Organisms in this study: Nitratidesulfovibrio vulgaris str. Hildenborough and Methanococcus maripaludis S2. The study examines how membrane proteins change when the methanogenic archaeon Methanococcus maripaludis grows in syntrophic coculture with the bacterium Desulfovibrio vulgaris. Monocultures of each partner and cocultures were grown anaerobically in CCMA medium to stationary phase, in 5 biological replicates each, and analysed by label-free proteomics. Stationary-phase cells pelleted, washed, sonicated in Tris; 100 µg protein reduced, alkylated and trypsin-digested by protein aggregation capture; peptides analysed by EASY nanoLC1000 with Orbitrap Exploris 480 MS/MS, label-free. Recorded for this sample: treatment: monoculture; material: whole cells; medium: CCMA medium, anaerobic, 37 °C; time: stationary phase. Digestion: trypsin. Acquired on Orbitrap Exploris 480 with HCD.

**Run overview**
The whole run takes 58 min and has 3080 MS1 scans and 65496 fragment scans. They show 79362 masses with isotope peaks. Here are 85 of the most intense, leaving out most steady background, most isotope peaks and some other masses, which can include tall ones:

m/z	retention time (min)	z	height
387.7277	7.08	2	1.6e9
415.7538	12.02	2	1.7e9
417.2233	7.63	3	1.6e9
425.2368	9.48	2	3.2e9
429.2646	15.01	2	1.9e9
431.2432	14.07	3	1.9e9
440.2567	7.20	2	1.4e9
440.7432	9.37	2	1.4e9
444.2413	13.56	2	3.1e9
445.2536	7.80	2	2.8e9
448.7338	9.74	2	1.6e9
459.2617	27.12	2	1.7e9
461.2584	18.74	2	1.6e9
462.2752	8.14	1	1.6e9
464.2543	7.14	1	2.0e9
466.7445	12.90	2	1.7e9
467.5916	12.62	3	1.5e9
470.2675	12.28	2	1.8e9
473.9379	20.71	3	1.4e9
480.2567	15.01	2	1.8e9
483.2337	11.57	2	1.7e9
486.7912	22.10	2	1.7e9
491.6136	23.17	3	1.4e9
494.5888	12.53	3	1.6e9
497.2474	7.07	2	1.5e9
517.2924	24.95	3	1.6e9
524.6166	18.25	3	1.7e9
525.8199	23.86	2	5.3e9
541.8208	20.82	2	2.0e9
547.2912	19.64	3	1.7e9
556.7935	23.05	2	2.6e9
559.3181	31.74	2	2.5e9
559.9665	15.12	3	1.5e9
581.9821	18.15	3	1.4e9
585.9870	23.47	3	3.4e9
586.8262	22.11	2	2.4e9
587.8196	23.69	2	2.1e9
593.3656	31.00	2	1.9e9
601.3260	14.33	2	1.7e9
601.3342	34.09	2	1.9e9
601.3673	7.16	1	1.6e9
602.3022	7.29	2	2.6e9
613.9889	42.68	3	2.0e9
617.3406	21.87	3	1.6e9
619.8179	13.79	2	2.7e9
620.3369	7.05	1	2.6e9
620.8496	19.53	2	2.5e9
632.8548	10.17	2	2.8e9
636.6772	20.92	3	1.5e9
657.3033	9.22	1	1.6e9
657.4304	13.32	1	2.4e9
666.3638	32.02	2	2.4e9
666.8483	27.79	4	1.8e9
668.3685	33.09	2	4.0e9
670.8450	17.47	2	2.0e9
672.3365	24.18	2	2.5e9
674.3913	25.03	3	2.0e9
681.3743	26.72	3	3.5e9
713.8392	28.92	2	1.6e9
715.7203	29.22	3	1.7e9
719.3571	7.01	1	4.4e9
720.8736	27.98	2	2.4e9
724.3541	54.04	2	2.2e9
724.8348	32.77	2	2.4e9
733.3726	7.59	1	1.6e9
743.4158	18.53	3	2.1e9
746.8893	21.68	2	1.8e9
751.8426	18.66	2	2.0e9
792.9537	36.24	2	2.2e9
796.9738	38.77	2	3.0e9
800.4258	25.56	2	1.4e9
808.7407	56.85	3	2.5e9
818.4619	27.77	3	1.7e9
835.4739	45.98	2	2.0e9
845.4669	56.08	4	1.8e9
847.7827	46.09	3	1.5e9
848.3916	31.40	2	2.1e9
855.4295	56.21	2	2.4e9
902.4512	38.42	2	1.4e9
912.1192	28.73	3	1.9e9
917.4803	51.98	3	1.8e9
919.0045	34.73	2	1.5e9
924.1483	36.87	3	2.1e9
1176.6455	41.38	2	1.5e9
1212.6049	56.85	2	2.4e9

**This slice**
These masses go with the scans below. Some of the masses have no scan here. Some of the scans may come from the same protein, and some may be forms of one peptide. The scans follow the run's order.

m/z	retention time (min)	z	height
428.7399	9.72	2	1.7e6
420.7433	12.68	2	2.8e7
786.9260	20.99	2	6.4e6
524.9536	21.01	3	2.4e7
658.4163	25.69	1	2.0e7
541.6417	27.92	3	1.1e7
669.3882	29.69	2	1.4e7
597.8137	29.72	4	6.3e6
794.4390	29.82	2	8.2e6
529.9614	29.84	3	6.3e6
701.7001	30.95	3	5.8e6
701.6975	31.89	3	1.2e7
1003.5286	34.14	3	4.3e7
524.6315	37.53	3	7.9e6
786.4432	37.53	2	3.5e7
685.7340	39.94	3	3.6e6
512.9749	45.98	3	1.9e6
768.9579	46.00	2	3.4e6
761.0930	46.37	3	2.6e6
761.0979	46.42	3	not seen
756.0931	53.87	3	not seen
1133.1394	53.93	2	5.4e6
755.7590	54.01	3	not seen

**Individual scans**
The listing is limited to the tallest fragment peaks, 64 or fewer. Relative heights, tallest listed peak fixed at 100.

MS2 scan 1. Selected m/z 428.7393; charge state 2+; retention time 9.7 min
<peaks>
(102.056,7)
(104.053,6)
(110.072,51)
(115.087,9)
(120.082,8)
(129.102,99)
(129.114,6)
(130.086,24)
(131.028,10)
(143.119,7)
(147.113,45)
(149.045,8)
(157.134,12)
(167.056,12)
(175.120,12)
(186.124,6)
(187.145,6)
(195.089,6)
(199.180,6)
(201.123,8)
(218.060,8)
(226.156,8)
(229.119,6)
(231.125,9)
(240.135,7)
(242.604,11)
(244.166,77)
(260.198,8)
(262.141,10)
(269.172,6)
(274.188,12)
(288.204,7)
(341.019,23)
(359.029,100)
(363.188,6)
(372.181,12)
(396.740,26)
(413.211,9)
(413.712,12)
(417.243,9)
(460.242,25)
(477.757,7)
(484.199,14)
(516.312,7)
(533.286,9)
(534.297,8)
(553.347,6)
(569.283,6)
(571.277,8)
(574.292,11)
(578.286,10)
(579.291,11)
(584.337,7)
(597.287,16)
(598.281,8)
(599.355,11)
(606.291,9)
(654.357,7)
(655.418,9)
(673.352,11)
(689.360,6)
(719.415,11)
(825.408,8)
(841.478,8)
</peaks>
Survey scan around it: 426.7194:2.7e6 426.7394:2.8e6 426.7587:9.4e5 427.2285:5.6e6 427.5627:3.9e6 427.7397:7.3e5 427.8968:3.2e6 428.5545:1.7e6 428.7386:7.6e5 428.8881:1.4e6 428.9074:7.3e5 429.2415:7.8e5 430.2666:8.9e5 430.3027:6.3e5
Peak assignments: 104.05 imm(M); 110.07 imm(H); 129.10 y(1)-H2O; 130.09 y(1)-NH3; 147.11 y(1); 195.09 b(2); 242.60 b(5)++; 260.20 y(2); 396.74 p-CH4SO++; 484.20 b(5); 533.29 b(6)-CH4SO; 597.29 b(6); 655.42 y(7)-CH4SO; 719.42 y(7)
Proposed peptide: HGAAM(+15.99)LLK, 0.99

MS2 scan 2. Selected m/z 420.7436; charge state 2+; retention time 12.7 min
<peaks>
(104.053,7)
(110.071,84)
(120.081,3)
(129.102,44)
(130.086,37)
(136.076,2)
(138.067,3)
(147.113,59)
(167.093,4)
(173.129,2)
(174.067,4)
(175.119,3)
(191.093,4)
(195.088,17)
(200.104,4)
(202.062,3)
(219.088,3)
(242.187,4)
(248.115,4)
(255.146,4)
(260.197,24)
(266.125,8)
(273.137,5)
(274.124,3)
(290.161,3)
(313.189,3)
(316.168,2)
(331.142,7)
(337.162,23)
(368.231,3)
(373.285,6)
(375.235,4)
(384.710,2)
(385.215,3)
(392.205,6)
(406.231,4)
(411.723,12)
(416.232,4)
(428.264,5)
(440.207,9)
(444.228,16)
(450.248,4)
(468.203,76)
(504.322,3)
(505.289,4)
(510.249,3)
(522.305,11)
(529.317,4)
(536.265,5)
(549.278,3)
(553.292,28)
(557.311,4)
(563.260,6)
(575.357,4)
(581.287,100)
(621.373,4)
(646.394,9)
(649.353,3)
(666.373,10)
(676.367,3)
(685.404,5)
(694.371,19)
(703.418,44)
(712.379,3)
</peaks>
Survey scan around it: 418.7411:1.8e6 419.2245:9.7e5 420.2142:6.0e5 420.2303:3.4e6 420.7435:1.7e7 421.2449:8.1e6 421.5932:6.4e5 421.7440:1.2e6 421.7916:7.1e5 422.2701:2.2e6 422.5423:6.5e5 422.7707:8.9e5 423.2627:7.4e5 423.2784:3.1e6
Compared with scan 1, this peptide measures about 15.99 Da lighter. The peaks in common include that scan's b(2), y(1) and y(2). Shifted by that mass: that scan's b(5) to 468.20, b(6) to 581.29, y(7) to 703.42.
Peak assignments: 104.05 imm(M); 110.07 imm(H); 129.10 y(1)-H2O; 130.09 y(1)-NH3; 147.11 y(1); 167.09 a(2); 195.09 b(2); 200.10 int(GAA); 242.19 y(2)-H2O; 248.12 b(3)-H2O; 260.20 y(2); 266.13 b(3); 274.12 int(AAM); 316.17 int(AML); 331.14 int(GAAM); 337.16 b(4); 373.29 y(3); 440.21 a(5); 468.20 b(5); 504.32 y(4); 553.29 a(6); 575.36 y(5); 581.29 b(6); 646.39 y(6); 666.37 a(7); 676.37 b(7)-H2O; 694.37 b(7); 703.42 y(7)
Proposed peptide: HGAAMLLK, 0.99

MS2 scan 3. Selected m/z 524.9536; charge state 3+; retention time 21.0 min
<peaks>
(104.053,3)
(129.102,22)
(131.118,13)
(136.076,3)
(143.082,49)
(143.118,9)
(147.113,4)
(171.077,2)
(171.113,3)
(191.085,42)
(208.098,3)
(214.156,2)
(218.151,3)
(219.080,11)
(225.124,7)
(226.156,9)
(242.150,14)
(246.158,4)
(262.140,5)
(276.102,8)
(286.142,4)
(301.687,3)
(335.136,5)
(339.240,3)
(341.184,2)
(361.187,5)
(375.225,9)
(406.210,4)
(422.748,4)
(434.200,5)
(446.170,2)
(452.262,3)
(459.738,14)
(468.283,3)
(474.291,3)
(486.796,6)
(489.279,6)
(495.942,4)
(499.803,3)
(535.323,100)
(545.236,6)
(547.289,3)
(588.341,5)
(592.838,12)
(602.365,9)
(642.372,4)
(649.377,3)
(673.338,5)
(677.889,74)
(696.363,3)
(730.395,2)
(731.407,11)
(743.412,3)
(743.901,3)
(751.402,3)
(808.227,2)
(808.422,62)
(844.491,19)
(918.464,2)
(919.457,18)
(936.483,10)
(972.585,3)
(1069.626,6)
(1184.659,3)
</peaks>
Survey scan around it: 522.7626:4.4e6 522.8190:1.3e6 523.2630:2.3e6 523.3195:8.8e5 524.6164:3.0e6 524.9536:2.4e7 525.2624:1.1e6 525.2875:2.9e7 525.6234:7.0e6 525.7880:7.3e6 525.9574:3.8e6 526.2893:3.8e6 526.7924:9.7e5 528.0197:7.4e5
Peak assignments: 104.05 imm(M); 143.12 int(GI-CO); 171.11 int(GI); 191.09 a(2); 219.08 b(2); 226.16 int(PK); 246.16 y(2); 276.10 b(3); 286.14 int(GID); 301.69 y(5)++; 339.24 int(PKL); 341.18 int(DPK); 361.19 y(3); 422.75 y(7)++; 452.26 y(12)+++; 468.28 int(PKLE); 486.80 y(8)++; 489.28 y(4); 495.94 y(13)+++; 535.32 y(9)++; 592.84 y(10)++; 602.37 y(5); 649.38 y(11)++; 677.89 y(12)++; 731.41 y(6); 743.41 y(13)++; 844.49 y(7); 972.59 y(8); 1069.63 y(9); 1184.66 y(10)
Proposed peptide: SMGIDPKLELKDRA, 0.99

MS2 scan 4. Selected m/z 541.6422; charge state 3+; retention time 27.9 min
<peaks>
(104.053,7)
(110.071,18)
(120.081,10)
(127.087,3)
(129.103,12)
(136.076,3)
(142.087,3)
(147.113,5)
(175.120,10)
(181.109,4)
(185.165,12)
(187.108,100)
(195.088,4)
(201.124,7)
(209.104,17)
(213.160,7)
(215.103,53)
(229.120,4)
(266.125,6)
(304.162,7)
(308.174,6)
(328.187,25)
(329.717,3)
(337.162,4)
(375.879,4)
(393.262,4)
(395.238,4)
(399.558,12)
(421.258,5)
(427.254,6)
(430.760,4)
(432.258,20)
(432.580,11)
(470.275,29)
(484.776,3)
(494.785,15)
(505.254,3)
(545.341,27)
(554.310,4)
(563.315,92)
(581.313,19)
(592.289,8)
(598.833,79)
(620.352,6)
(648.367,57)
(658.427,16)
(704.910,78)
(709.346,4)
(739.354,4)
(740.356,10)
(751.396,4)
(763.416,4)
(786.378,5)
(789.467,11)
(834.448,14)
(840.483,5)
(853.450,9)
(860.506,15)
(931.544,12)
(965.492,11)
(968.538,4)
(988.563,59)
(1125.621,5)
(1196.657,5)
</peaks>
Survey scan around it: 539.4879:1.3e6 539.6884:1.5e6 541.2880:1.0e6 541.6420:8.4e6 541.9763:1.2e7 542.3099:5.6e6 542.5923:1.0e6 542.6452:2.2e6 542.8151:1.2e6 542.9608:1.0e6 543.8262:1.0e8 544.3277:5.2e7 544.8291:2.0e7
Peak assignments: 104.05 imm(M); 110.07 imm(H); 175.12 y(1); 181.11 int(AH-CO); 185.17 int(VL-CO); 187.11 a(2); 195.09 int(HG); 209.10 int(AH); 213.16 int(VL); 215.10 b(2); 266.13 int(AHG); 304.16 y(2); 308.17 int(VAH); 328.19 b(3); 329.72 y(5)++; 337.16 int(AHGA); 395.24 y(6)++; 421.26 int(LVAH); 427.25 b(4); 430.76 y(7)++; 432.26 y(3); 432.58 y(12)+++; 470.28 y(13)+++; 494.79 y(9)++; 545.34 y(4); 554.31 y(10)-H2O++; 563.32 y(10)++; 598.83 y(11)++; 648.37 y(12)++; 658.43 y(5); 704.91 y(13)++; 763.42 b(8); 789.47 y(6); 834.45 b(9); 860.51 y(7); 931.54 y(8); 965.49 b(10); 988.56 y(9); 1125.62 y(10); 1196.66 y(11)
Proposed peptide: DVLVAHGAAMLLKER, 0.99

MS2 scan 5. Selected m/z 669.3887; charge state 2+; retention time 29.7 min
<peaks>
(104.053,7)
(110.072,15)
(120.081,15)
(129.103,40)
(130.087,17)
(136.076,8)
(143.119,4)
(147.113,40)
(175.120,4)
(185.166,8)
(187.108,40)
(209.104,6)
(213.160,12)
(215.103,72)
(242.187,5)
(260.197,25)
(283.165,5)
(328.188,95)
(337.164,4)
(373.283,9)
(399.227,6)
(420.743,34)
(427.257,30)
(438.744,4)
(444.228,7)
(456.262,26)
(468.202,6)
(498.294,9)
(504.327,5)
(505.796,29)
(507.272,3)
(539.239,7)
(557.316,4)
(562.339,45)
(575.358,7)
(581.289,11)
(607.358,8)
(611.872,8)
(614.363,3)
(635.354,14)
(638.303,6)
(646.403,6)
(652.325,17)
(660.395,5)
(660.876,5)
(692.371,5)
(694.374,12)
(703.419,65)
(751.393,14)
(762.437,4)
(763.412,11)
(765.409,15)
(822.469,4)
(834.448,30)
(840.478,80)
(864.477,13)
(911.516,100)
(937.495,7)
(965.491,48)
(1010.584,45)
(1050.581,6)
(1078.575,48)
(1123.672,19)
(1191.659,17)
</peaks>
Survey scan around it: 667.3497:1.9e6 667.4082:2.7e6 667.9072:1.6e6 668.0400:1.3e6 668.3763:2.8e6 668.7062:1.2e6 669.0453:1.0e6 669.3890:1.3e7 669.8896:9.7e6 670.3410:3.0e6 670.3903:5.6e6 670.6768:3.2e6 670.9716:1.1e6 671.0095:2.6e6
Against scan 4, the neutral mass is about 285.14 Da lighter. Shared peaks include scan 4's b(2), b(3), b(4), b(8), b(9) and b(10). Moved by the same mass: scan 4's y(3) to 147.11 (y(1) here), y(4) to 260.20 (y(2) here), y(5) to 373.28 (y(3) here), y(6) to 504.33 (y(4) here), y(7) to 575.36 (y(5) here).
Peak assignments: 104.05 imm(M); 110.07 imm(H); 129.10 y(1)-H2O; 130.09 y(1)-NH3; 147.11 y(1); 185.17 int(VL-CO); 187.11 a(2); 209.10 int(AH); 213.16 int(VL); 215.10 b(2); 242.19 y(2)-H2O; 260.20 y(2); 328.19 b(3); 337.16 int(AHGA); 373.28 y(3); 420.74 y(8)++; 427.26 b(4); 456.26 y(9)++; 498.29 b(5); 504.33 y(4); 505.80 y(10)++; 562.34 y(11)++; 575.36 y(5); 607.36 a(6); 611.87 y(12)++; 635.35 b(6); 646.40 y(6); 660.88 p-NH3++; 692.37 b(7); 703.42 y(7); 763.41 b(8); 834.45 b(9); 840.48 y(8); 911.52 y(9); 937.50 a(10); 965.49 b(10); 1010.58 y(10); 1050.58 a(11); 1078.58 b(11); 1123.67 y(11); 1191.66 b(12)
Proposed peptide: DVLVAHGAAMLLK, 0.99

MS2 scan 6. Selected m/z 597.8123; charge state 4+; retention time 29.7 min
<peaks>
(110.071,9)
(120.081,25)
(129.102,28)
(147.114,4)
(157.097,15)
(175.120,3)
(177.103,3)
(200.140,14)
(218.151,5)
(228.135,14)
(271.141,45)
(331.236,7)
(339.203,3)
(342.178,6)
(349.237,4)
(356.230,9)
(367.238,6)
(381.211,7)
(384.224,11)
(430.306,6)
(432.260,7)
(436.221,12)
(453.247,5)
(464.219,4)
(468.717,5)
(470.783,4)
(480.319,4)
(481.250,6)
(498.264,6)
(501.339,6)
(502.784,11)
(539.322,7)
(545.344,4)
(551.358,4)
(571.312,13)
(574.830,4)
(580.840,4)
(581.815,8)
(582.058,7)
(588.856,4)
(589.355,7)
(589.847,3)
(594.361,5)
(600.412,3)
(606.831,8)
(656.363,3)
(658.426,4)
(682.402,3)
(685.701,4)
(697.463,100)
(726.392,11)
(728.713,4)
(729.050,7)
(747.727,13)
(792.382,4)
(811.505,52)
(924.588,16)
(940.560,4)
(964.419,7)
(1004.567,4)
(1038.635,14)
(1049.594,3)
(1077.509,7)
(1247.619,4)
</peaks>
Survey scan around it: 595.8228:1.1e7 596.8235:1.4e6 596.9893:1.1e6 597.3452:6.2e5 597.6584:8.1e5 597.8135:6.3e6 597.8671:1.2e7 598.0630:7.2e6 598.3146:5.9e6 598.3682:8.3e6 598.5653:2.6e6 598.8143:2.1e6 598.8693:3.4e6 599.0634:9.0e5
Compared with scan 4, this peptide measures about 765.32 Da heavier. The peaks in common include scan 4's y(1), y(3), y(4) and y(5).
Peak assignments: 110.07 imm(H); 120.08 imm(F); 175.12 y(1); 177.10 a(2); 381.21 y(10)+++; 432.26 y(3); 470.78 y(9)-CH4SO++; 502.78 y(9)++; 545.34 y(4); 571.31 y(10)++; 574.83 y(11)-CH4SO++; 581.82 p-CH4SO++++; 606.83 y(11)++; 656.36 y(12)++; 658.43 y(5); 685.70 y(18)+++; 728.71 y(19)+++; 729.05 y(19)+++ iso1; 747.73 y(20)+++; 792.38 b(15)++; 940.56 y(9)-CH4SO; 964.42 b(8); 1004.57 y(9); 1077.51 b(9); 1247.62 b(11)
Proposed peptide: FGEMERDVLVAHGAAM(+15.99)LLKER, 0.99
Probable co-eluting peptide: GVNLNPVAVIAK (2+, m/z 597.87): 147.11 y(1); 157.10 b(2); 218.15 y(2); 271.14 b(3); 331.24 y(3); 384.22 b(4); 430.31 y(4); 501.34 y(5); 600.41 y(6); 697.46 y(7); 811.51 y(8); 924.59 y(9); 1038.64 y(10)

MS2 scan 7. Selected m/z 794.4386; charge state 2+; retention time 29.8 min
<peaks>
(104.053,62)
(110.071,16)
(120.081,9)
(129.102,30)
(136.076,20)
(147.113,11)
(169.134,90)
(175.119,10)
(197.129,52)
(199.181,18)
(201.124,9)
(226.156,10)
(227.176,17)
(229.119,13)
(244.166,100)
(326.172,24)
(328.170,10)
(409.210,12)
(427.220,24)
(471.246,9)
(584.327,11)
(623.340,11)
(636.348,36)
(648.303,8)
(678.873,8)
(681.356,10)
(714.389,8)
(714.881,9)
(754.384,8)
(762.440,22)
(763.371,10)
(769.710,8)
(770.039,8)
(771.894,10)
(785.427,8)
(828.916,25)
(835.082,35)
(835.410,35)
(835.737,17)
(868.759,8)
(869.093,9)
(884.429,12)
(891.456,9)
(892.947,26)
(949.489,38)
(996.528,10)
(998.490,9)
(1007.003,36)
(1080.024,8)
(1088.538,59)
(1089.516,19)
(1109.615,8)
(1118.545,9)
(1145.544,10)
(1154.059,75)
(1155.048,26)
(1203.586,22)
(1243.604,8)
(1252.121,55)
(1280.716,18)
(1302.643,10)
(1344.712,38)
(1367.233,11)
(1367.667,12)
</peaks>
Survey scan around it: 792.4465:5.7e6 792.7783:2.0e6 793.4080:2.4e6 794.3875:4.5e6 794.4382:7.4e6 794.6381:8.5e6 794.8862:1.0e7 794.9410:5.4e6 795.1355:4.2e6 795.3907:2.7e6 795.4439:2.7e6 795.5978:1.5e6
Peak assignments: 104.05 imm(M); 129.10 y(1)-H2O; 147.11 y(1); 199.18 a(2); 226.16 y(2)-H2O; 227.18 b(2); 244.17 y(2); 326.17 int(IDP); 471.25 int(LLDE); 584.33 b(5); 681.36 y(12)++; 762.44 p-CH4SO++; 763.37 y(7); 785.43 p-H2O++; 891.46 y(8); 1280.72 b(12)-CH4SO; 1344.71 b(12)
Proposed peptide: LLLDELKSM(+15.99)GIDPK, 0.90

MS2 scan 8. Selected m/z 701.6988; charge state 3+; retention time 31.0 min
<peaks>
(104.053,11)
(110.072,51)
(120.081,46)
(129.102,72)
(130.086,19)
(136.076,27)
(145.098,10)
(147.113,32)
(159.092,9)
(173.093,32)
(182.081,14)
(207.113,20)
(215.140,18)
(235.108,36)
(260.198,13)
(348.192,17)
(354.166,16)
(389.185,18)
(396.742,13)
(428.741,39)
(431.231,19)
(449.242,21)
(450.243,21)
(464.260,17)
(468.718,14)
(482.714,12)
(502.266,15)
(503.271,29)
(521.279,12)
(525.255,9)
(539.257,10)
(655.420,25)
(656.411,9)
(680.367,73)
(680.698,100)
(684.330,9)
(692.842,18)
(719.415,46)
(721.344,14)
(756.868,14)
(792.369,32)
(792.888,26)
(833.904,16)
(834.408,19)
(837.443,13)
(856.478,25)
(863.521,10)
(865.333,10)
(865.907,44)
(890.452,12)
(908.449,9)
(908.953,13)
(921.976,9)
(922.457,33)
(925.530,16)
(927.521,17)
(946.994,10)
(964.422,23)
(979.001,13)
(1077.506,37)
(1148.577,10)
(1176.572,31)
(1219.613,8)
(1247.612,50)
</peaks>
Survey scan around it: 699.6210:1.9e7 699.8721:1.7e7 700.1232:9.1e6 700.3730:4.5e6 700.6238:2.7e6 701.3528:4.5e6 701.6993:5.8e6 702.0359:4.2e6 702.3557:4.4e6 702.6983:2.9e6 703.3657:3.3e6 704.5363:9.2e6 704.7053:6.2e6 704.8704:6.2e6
Compared with scan 6, this peptide measures about 285.15 Da lighter. Recurring here: that scan's b(8), b(9) and b(11). Moved by the same mass, divided by the ion's charge: scan 6's y(3) to 147.11 (y(1) here), y(4) to 260.20 (y(2) here), y(9) to 719.42 (y(7) here), y(10)++ to 428.74 (y(8)++ here), y(11)++ to 464.26 (y(9)++ here).
Peak assignments: 104.05 imm(M); 110.07 imm(H); 120.08 imm(F); 129.10 y(1)-H2O; 130.09 y(1)-NH3; 147.11 y(1); 260.20 y(2); 396.74 y(8)-CH4SO++; 428.74 y(8)++; 464.26 y(9)++; 482.71 b(8)++; 539.26 b(9)++; 655.42 y(7)-CH4SO; 680.37 p-CH4SO+++; 680.70 p-CH4SO+++ iso1; 684.33 b(12)-NH3++; 692.84 b(12)++; 719.42 y(7); 721.34 b(13)++; 756.87 b(14)++; 856.48 y(8); 865.91 b(16)++; 922.46 b(17)++; 927.52 y(9); 964.42 b(8); 979.00 b(18)++; 1077.51 b(9); 1148.58 a(10); 1176.57 b(10); 1219.61 a(11); 1247.61 b(11)
Proposed peptide: FGEMERDVLVAHGAAM(+15.99)LLK, 0.99

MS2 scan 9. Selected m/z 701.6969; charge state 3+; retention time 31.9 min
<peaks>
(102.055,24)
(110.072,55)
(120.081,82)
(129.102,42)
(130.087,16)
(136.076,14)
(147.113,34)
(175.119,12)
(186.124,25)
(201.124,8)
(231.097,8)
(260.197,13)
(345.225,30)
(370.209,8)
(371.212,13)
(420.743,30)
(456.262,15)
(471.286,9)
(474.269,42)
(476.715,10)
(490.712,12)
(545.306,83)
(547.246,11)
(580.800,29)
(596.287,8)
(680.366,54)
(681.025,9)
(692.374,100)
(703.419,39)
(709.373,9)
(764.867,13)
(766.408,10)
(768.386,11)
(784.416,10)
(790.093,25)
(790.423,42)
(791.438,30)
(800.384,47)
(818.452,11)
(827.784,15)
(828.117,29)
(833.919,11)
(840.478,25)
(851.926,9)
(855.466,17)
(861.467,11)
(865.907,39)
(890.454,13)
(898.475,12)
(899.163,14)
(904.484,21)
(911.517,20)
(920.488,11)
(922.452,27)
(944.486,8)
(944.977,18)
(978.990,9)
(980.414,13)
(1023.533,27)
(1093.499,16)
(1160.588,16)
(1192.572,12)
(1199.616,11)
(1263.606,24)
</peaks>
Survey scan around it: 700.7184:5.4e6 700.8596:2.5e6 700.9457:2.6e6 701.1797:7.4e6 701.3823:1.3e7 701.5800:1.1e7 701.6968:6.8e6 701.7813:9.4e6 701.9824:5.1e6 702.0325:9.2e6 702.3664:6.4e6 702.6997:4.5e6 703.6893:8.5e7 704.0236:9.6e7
Same precursor as scan 8. A modification may sit on another residue here, which would move the fragments between the two sites. The peaks in common include that scan's b(16)++, b(17)++, b(18)++, y(1) and y(2).
Peak assignments: 102.06 imm(E); 110.07 imm(H); 120.08 imm(F); 129.10 y(1)-H2O; 130.09 y(1)-NH3; 147.11 y(1); 260.20 y(2); 420.74 y(8)++; 456.26 y(9)++; 490.71 b(8)++; 680.37 p-CH4SO+++; 703.42 y(7); 764.87 b(14)++; 800.38 b(15)++; 840.48 y(8); 865.91 b(16)++; 911.52 y(9); 922.45 b(17)++; 978.99 b(18)++; 980.41 b(8); 1093.50 b(9); 1192.57 b(10); 1199.62 b(11)-CH4SO; 1263.61 b(11)
Proposed peptide: FGEM(+15.99)ERDVLVAHGAAMLLK, 0.99

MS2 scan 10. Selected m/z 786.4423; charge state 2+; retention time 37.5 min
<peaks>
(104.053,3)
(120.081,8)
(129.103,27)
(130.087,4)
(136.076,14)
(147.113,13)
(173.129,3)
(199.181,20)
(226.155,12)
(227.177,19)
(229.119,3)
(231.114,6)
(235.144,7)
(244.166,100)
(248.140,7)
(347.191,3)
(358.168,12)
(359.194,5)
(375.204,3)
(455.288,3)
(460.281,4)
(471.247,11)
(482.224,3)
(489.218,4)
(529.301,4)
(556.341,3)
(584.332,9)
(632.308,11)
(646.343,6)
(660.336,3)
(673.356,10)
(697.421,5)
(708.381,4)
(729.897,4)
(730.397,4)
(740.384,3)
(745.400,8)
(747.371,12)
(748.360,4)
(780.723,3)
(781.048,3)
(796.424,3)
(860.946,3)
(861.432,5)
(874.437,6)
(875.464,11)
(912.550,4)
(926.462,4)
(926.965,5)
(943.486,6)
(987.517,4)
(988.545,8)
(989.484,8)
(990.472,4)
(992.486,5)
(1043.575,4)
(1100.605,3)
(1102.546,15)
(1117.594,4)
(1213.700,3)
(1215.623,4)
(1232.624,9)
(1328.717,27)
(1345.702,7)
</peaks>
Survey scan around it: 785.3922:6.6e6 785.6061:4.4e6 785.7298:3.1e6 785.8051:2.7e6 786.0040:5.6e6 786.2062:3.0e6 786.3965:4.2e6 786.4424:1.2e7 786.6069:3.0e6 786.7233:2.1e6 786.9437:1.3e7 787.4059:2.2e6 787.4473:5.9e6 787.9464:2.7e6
Compared with scan 7, the neutral mass is about 15.99 Da lighter. Shared peaks include that scan's b(2), b(5), y(1) and y(2). Shifted by that mass, divided by the ion's charge: that scan's b(12) to 1328.72, y(7) to 747.37, y(8) to 875.46, y(12)++ to 673.36.
Peak assignments: 104.05 imm(M); 129.10 y(1)-H2O; 130.09 y(1)-NH3; 147.11 y(1); 199.18 a(2); 226.16 y(2)-H2O; 227.18 b(2); 229.12 int(LD); 244.17 y(2); 359.19 y(3); 455.29 b(4); 471.25 int(LLDE); 529.30 y(5); 584.33 b(5); 660.34 y(6); 673.36 y(12)++; 697.42 b(6); 729.90 y(13)++; 730.40 y(13)++ iso1; 747.37 y(7); 875.46 y(8); 912.55 b(8); 988.55 y(9); 1043.58 b(9); 1100.61 b(10); 1117.59 y(10); 1213.70 b(11); 1232.62 y(11); 1328.72 b(12); 1345.70 y(12)
Proposed peptide: LLLDELKSMGIDPK, 0.99
Probable co-eluting peptide: QFVMMELTFKDNQVADLAEK (3+, m/z 786.39): 347.19 y(3); 375.20 b(3); 460.28 y(4); 646.34 y(6); 987.52 y(9); 1102.55 y(10)

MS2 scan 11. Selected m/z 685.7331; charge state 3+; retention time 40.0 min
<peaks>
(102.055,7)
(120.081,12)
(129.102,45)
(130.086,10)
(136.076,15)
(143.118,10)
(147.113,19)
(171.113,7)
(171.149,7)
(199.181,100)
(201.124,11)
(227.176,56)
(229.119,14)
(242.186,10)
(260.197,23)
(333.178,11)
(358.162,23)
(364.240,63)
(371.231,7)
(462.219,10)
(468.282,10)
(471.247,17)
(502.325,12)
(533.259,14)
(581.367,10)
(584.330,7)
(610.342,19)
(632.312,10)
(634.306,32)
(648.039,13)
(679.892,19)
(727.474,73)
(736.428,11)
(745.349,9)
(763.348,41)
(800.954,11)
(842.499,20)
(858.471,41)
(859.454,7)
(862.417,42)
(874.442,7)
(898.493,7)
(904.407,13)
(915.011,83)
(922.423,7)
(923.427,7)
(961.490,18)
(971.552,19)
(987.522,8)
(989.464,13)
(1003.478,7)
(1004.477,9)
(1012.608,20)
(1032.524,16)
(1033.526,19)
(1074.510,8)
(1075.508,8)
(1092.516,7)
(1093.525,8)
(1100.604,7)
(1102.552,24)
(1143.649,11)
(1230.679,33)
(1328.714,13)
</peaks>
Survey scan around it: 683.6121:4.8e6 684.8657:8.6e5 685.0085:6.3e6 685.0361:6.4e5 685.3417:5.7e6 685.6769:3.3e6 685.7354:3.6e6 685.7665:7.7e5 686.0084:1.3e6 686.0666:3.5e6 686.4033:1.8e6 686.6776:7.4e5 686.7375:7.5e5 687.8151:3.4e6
Relative to scan 10, the neutral mass is about 483.31 Da heavier. Recurring here: scan 10's b(2), b(5), b(10), b(12) and y(1). Shifted by that mass: scan 10's y(2) to 727.47 (y(6) here), y(3) to 842.50 (y(7) here), y(5) to 1012.61 (y(9) here), y(6) to 1143.65 (y(10) here), y(7) to 1230.68 (y(11) here).
Peak assignments: 102.06 imm(E); 129.10 y(1)-H2O; 130.09 y(1)-NH3; 143.12 int(GI-CO); 147.11 y(1); 171.11 int(GI); 199.18 a(2); 201.12 int(LD-CO); 227.18 b(2); 229.12 int(LD); 242.19 y(2)-H2O; 260.20 y(2); 358.16 int(LDE); 364.24 y(6)++; 371.23 y(3)-H2O; 468.28 int(PKLE); 471.25 int(LLDE); 502.33 y(4); 581.37 int(PKLEL); 584.33 b(5); 610.34 y(16)+++; 648.04 y(17)+++; 679.89 y(12)++; 727.47 y(6); 736.43 y(13)++; 800.95 y(14)++; 842.50 y(7); 858.47 y(15)++; 898.49 b(16)++; 915.01 y(16)++; 971.55 y(17)++; 1012.61 y(9); 1100.60 b(10); 1143.65 y(10); 1230.68 y(11); 1328.71 b(12)
Proposed peptide: LLLDELKSMGIDPKLELK, 0.99
Probable co-eluting peptide: AGSFTVEETVAVVETAEGEK (3+, m/z 685.01): 333.18 y(3); 462.22 y(4); 533.26 y(5); 634.31 y(6); 763.35 y(7); 862.42 y(8); 922.42 b(9); 961.49 y(9); 1032.52 y(10); 1092.52 b(11)

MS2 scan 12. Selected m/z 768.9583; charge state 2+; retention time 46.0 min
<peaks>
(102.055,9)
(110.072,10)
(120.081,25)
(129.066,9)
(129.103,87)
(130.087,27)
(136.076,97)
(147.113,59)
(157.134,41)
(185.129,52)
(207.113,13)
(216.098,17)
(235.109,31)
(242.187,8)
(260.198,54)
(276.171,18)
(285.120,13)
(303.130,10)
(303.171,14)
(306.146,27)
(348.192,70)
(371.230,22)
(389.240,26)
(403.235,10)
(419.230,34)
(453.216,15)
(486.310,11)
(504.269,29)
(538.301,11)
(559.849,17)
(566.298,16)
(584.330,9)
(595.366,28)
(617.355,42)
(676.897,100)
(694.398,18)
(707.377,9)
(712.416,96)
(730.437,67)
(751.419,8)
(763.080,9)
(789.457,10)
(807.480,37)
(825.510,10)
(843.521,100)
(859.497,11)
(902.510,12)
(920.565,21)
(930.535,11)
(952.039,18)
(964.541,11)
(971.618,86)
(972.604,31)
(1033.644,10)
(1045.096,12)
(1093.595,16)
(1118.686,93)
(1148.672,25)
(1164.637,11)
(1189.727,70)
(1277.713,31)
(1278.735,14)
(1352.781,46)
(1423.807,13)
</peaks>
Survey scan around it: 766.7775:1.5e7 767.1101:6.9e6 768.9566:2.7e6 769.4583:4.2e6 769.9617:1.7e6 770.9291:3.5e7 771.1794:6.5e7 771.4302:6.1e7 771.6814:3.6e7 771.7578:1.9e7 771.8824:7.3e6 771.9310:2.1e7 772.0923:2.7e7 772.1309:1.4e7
Peak assignments: 102.06 imm(E); 120.08 imm(F); 129.10 y(1)-H2O; 130.09 y(1)-NH3; 136.08 imm(Y); 147.11 y(1); 157.13 a(2); 185.13 b(2); 207.11 int(AY-CO); 235.11 int(AY); 242.19 y(2)-H2O; 260.20 y(2); 276.17 int(FK); 306.15 int(AYA); 348.19 b(3); 371.23 y(3)-H2O; 389.24 y(3); 419.23 b(4); 453.22 int(AYAF); 486.31 y(8)++; 504.27 y(4); 538.30 a(5); 559.85 y(9)++; 566.30 b(5); 595.37 y(10)++; 617.36 y(5); 676.90 y(11)++; 694.40 b(6); 712.42 y(12)++; 730.44 y(6); 807.48 b(7); 825.51 y(7)-H2O; 843.52 y(7); 920.57 b(8); 971.62 y(8); 1033.64 b(9); 1118.69 y(9); 1148.67 b(10); 1189.73 y(10); 1277.71 b(11); 1352.78 y(11)
Proposed peptide: IAYAFKLLLDELK, 0.99

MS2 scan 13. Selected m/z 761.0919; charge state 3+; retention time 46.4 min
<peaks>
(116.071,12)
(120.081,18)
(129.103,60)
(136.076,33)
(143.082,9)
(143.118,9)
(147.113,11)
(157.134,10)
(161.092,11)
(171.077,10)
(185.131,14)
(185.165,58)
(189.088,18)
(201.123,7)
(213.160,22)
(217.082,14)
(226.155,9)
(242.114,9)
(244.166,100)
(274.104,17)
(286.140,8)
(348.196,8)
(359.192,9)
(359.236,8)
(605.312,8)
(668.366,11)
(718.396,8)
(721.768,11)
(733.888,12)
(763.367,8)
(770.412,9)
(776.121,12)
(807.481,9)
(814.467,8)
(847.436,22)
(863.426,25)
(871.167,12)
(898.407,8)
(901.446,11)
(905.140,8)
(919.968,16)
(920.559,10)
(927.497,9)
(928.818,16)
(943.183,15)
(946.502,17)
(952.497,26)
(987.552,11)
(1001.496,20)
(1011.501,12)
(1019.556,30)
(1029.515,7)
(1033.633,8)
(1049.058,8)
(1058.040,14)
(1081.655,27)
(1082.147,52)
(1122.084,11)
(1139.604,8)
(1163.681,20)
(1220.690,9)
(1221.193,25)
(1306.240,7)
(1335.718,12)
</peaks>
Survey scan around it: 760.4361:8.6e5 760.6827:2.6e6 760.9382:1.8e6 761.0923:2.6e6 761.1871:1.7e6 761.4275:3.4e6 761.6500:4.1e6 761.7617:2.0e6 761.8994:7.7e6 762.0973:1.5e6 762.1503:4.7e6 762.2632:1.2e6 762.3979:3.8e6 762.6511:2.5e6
Relative to scan 7, this peptide measures about 693.39 Da heavier. Shared peaks include scan 7's y(1), y(2) and y(7). Shifted by that mass: that scan's b(2) to 920.56 (b(8) here).
Peak assignments: 120.08 imm(F); 129.10 y(1)-H2O; 136.08 imm(Y); 147.11 y(1); 157.13 a(2); 185.13 b(2); 226.16 y(2)-H2O; 244.17 y(2); 286.14 int(GID); 348.20 b(3); 359.19 y(3); 763.37 y(7); 807.48 b(7); 920.56 b(8); 1019.56 b(18)++; 1033.63 b(9); 1049.06 y(18)++
Proposed peptide: IAYAFKLLLDELKSM(+15.99)GIDPK, 0.90
Probable co-eluting peptide: VISEGIDYPILRPLIGLDKVEIMDIAR (4+, m/z 760.43): 213.16 b(2); 605.31 y(5); 718.40 y(6); 847.44 y(7); 946.50 y(8)

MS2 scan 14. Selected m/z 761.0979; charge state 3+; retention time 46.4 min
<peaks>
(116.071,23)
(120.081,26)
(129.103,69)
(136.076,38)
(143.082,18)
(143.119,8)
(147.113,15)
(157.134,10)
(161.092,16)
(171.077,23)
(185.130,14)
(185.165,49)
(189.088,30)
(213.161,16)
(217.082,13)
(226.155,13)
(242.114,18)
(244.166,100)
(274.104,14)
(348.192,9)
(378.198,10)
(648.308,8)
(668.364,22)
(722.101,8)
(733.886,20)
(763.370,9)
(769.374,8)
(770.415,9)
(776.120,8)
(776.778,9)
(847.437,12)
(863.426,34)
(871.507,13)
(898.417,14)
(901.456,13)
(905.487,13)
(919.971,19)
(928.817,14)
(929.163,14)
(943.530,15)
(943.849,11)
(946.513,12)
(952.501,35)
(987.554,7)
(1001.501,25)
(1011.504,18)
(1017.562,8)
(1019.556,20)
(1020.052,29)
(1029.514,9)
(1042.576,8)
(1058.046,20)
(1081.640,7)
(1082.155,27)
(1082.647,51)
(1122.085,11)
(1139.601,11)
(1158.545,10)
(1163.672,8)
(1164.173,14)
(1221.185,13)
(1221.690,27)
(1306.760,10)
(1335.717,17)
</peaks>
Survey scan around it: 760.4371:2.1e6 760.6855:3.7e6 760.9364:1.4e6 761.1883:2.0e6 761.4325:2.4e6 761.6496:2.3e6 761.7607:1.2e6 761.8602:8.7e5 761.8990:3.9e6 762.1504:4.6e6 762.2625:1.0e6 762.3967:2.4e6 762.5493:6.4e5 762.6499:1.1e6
The same precursor as scan 13 and at about the same time. Shared peaks include that scan's b(2), b(3), b(18)++, y(1), y(2) and y(7).
Peak assignments: 120.08 imm(F); 129.10 y(1)-H2O; 136.08 imm(Y); 147.11 y(1); 157.13 a(2); 185.13 b(2); 226.16 y(2)-H2O; 244.17 y(2); 348.19 b(3); 763.37 y(7); 905.49 b(16)++; 1019.56 b(18)++; 1020.05 b(18)++ iso1
Proposed peptide: IAYAFKLLLDELKSM(+15.99)GIDPK, 0.90
Probable co-eluting peptide: STAAEDLLKIYLGSDMPVKIEYEVSGSK (4+, m/z 761.65): 189.09 b(2); 378.20 y(4); 769.37 y(7); 898.42 y(8); 1011.50 y(9); 1042.58 b(10); 1139.60 y(10); 1335.72 y(12)

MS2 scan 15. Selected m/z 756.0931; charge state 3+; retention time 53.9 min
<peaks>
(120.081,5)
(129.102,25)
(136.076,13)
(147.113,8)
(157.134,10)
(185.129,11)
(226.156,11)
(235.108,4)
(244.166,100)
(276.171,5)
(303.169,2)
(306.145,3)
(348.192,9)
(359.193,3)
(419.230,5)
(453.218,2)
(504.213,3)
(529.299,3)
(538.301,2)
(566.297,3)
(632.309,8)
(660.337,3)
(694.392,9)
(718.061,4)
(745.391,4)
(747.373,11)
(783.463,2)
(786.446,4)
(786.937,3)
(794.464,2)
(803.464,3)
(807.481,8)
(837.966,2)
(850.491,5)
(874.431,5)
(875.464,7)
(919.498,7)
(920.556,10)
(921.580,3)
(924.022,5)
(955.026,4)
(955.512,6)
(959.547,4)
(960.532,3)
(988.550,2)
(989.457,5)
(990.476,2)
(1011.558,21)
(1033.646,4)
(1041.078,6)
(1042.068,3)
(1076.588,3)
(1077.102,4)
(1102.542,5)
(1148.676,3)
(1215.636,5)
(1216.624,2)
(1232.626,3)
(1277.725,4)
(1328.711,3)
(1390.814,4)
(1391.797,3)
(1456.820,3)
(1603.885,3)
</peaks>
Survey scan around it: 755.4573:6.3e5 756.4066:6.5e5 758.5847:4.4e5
Peak assignments: 120.08 imm(F); 129.10 y(1)-H2O; 136.08 imm(Y); 147.11 y(1); 157.13 a(2); 185.13 b(2); 226.16 y(2)-H2O; 235.11 int(AY); 244.17 y(2); 276.17 int(FK); 306.15 int(AYA); 348.19 b(3); 359.19 y(3); 419.23 b(4); 453.22 int(AYAF); 529.30 y(5); 538.30 a(5); 566.30 b(5); 660.34 y(6); 694.39 b(6); 718.06 y(19)+++; 747.37 y(7); 786.45 y(14)++; 794.46 b(14)-H2O++; 803.46 b(14)++; 807.48 b(7); 850.49 y(15)++; 875.46 y(8); 920.56 b(8); 924.02 y(16)++; 959.55 y(17)++; 988.55 y(9); 1011.56 b(18)++; 1033.65 b(9); 1041.08 y(18)++; 1076.59 y(19)++; 1148.68 b(10); 1232.63 y(11); 1277.73 b(11); 1390.81 b(12)
Proposed peptide: IAYAFKLLLDELKSMGIDPK at M+1, 0.99

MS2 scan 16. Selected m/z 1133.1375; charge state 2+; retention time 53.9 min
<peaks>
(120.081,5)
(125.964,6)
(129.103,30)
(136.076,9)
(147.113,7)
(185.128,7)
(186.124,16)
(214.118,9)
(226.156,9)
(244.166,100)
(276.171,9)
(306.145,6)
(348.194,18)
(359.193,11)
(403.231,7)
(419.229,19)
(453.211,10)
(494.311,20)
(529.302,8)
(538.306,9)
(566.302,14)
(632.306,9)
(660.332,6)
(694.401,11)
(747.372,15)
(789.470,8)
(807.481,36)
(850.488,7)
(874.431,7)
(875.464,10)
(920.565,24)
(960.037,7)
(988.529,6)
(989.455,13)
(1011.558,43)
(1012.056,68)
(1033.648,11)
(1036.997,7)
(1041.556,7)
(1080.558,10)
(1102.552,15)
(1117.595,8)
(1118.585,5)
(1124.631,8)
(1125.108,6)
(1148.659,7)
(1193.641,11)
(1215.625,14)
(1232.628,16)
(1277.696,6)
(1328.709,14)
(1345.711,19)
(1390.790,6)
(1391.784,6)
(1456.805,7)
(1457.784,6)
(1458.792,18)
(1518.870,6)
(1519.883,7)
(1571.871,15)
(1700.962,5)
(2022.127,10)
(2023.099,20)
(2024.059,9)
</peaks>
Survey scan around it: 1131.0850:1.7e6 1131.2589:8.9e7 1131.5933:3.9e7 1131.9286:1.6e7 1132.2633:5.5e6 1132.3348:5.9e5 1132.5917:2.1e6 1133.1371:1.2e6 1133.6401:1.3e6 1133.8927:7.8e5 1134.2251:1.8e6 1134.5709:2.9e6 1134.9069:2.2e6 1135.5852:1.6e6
Compared with scan 13, the neutral mass is about 15.99 Da lighter. Shared peaks include scan 13's b(2), b(3), b(7), b(8), b(9), y(1), y(2) and y(3). Moved by the same mass, divided by the ion's charge: that scan's b(18)++ to 1011.56, y(7) to 747.37.
Peak assignments: 120.08 imm(F); 129.10 y(1)-H2O; 136.08 imm(Y); 147.11 y(1); 185.13 b(2); 226.16 y(2)-H2O; 244.17 y(2); 276.17 int(FK); 306.15 int(AYA); 348.19 b(3); 359.19 y(3); 419.23 b(4); 453.21 int(AYAF); 529.30 y(5); 538.31 a(5); 566.30 b(5); 660.33 y(6); 694.40 b(6); 747.37 y(7); 789.47 b(7)-H2O; 807.48 b(7); 850.49 y(15)++; 875.46 y(8); 920.57 b(8); 1011.56 b(18)++; 1012.06 b(18)++ iso1; 1033.65 b(9); 1117.60 y(10); 1124.63 p-NH3++; 1148.66 b(10); 1232.63 y(11); 1277.70 b(11); 1345.71 y(12); 1390.79 b(12); 1391.78 b(12) iso1; 1458.79 y(13); 1518.87 b(13); 1519.88 b(13) iso1; 1571.87 y(14); 2022.13 b(18)
Proposed peptide: IAYAFKLLLDELKSMGIDPK, 0.99

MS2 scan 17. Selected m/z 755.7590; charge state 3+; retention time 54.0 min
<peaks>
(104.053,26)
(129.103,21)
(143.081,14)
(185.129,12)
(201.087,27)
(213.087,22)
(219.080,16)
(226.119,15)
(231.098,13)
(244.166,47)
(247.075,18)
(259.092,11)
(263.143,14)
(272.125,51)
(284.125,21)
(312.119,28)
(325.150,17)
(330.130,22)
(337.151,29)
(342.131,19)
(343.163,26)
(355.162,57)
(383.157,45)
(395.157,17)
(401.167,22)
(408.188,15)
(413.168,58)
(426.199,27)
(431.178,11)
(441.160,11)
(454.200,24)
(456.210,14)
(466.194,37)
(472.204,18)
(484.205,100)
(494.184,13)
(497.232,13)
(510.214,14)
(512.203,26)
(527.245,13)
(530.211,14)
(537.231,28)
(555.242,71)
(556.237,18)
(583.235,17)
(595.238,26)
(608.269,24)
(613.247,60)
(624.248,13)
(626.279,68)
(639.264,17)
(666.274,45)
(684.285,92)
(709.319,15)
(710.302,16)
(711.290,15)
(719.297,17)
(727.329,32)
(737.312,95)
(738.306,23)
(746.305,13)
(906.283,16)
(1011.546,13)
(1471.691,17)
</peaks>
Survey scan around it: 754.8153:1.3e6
Same neutral mass as scan 16, at another charge and at about the same time. The peaks in common include that scan's b(2), b(18)++ and y(2).
Peak assignments: 104.05 imm(M); 129.10 y(1)-H2O; 185.13 b(2); 244.17 y(2); 1011.55 b(18)++
Proposed peptide: IAYAFKLLLDELKSMGIDPK, 0.60

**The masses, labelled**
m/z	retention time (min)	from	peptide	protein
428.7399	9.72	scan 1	HGAAM(+15.99)LLK	rpoB1
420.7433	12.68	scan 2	HGAAMLLK	rpoB1
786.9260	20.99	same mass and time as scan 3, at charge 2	SMGIDPKLELKDRA	rpoB1
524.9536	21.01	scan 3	SMGIDPKLELKDRA	rpoB1
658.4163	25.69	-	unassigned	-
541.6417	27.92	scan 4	DVLVAHGAAMLLKER	rpoB1
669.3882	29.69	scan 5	DVLVAHGAAMLLK	rpoB1
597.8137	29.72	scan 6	FGEMERDVLVAHGAAM(+15.99)LLKER	rpoB1
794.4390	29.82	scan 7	LLLDELKSM(+15.99)GIDPK	rpoB1
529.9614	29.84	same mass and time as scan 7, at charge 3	LLLDELKSM(+15.99)GIDPK	rpoB1
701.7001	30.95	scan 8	FGEMERDVLVAHGAAM(+15.99)LLK	rpoB1
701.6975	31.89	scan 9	FGEM(+15.99)ERDVLVAHGAAMLLK	rpoB1
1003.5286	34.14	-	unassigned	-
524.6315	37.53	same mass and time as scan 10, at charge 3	LLLDELKSMGIDPK	rpoB1
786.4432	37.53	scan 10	LLLDELKSMGIDPK	rpoB1
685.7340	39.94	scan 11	LLLDELKSMGIDPKLELK	rpoB1
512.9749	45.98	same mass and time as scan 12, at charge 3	IAYAFKLLLDELK	rpoB1
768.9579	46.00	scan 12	IAYAFKLLLDELK	rpoB1
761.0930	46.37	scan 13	IAYAFKLLLDELKSM(+15.99)GIDPK	rpoB1
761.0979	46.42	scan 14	IAYAFKLLLDELKSM(+15.99)GIDPK	rpoB1
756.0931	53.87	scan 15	IAYAFKLLLDELKSMGIDPK at M+1	rpoB1
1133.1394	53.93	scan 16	IAYAFKLLLDELKSMGIDPK	rpoB1
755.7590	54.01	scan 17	IAYAFKLLLDELKSMGIDPK (uncertain)	rpoB1, if the peptide is right

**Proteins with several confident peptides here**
- Scans 1, 2, 3, 4, 5, 6, 7, 8, 9, 10, 11, 12, 13, 14, 15 and 16: 10 peptides of DNA-directed RNA polymerase subunit beta (rpoB1, Q6LXI9). These scans cover residues 514-534 and 585-611 of its 611 residues. Scan 17 may belong here too.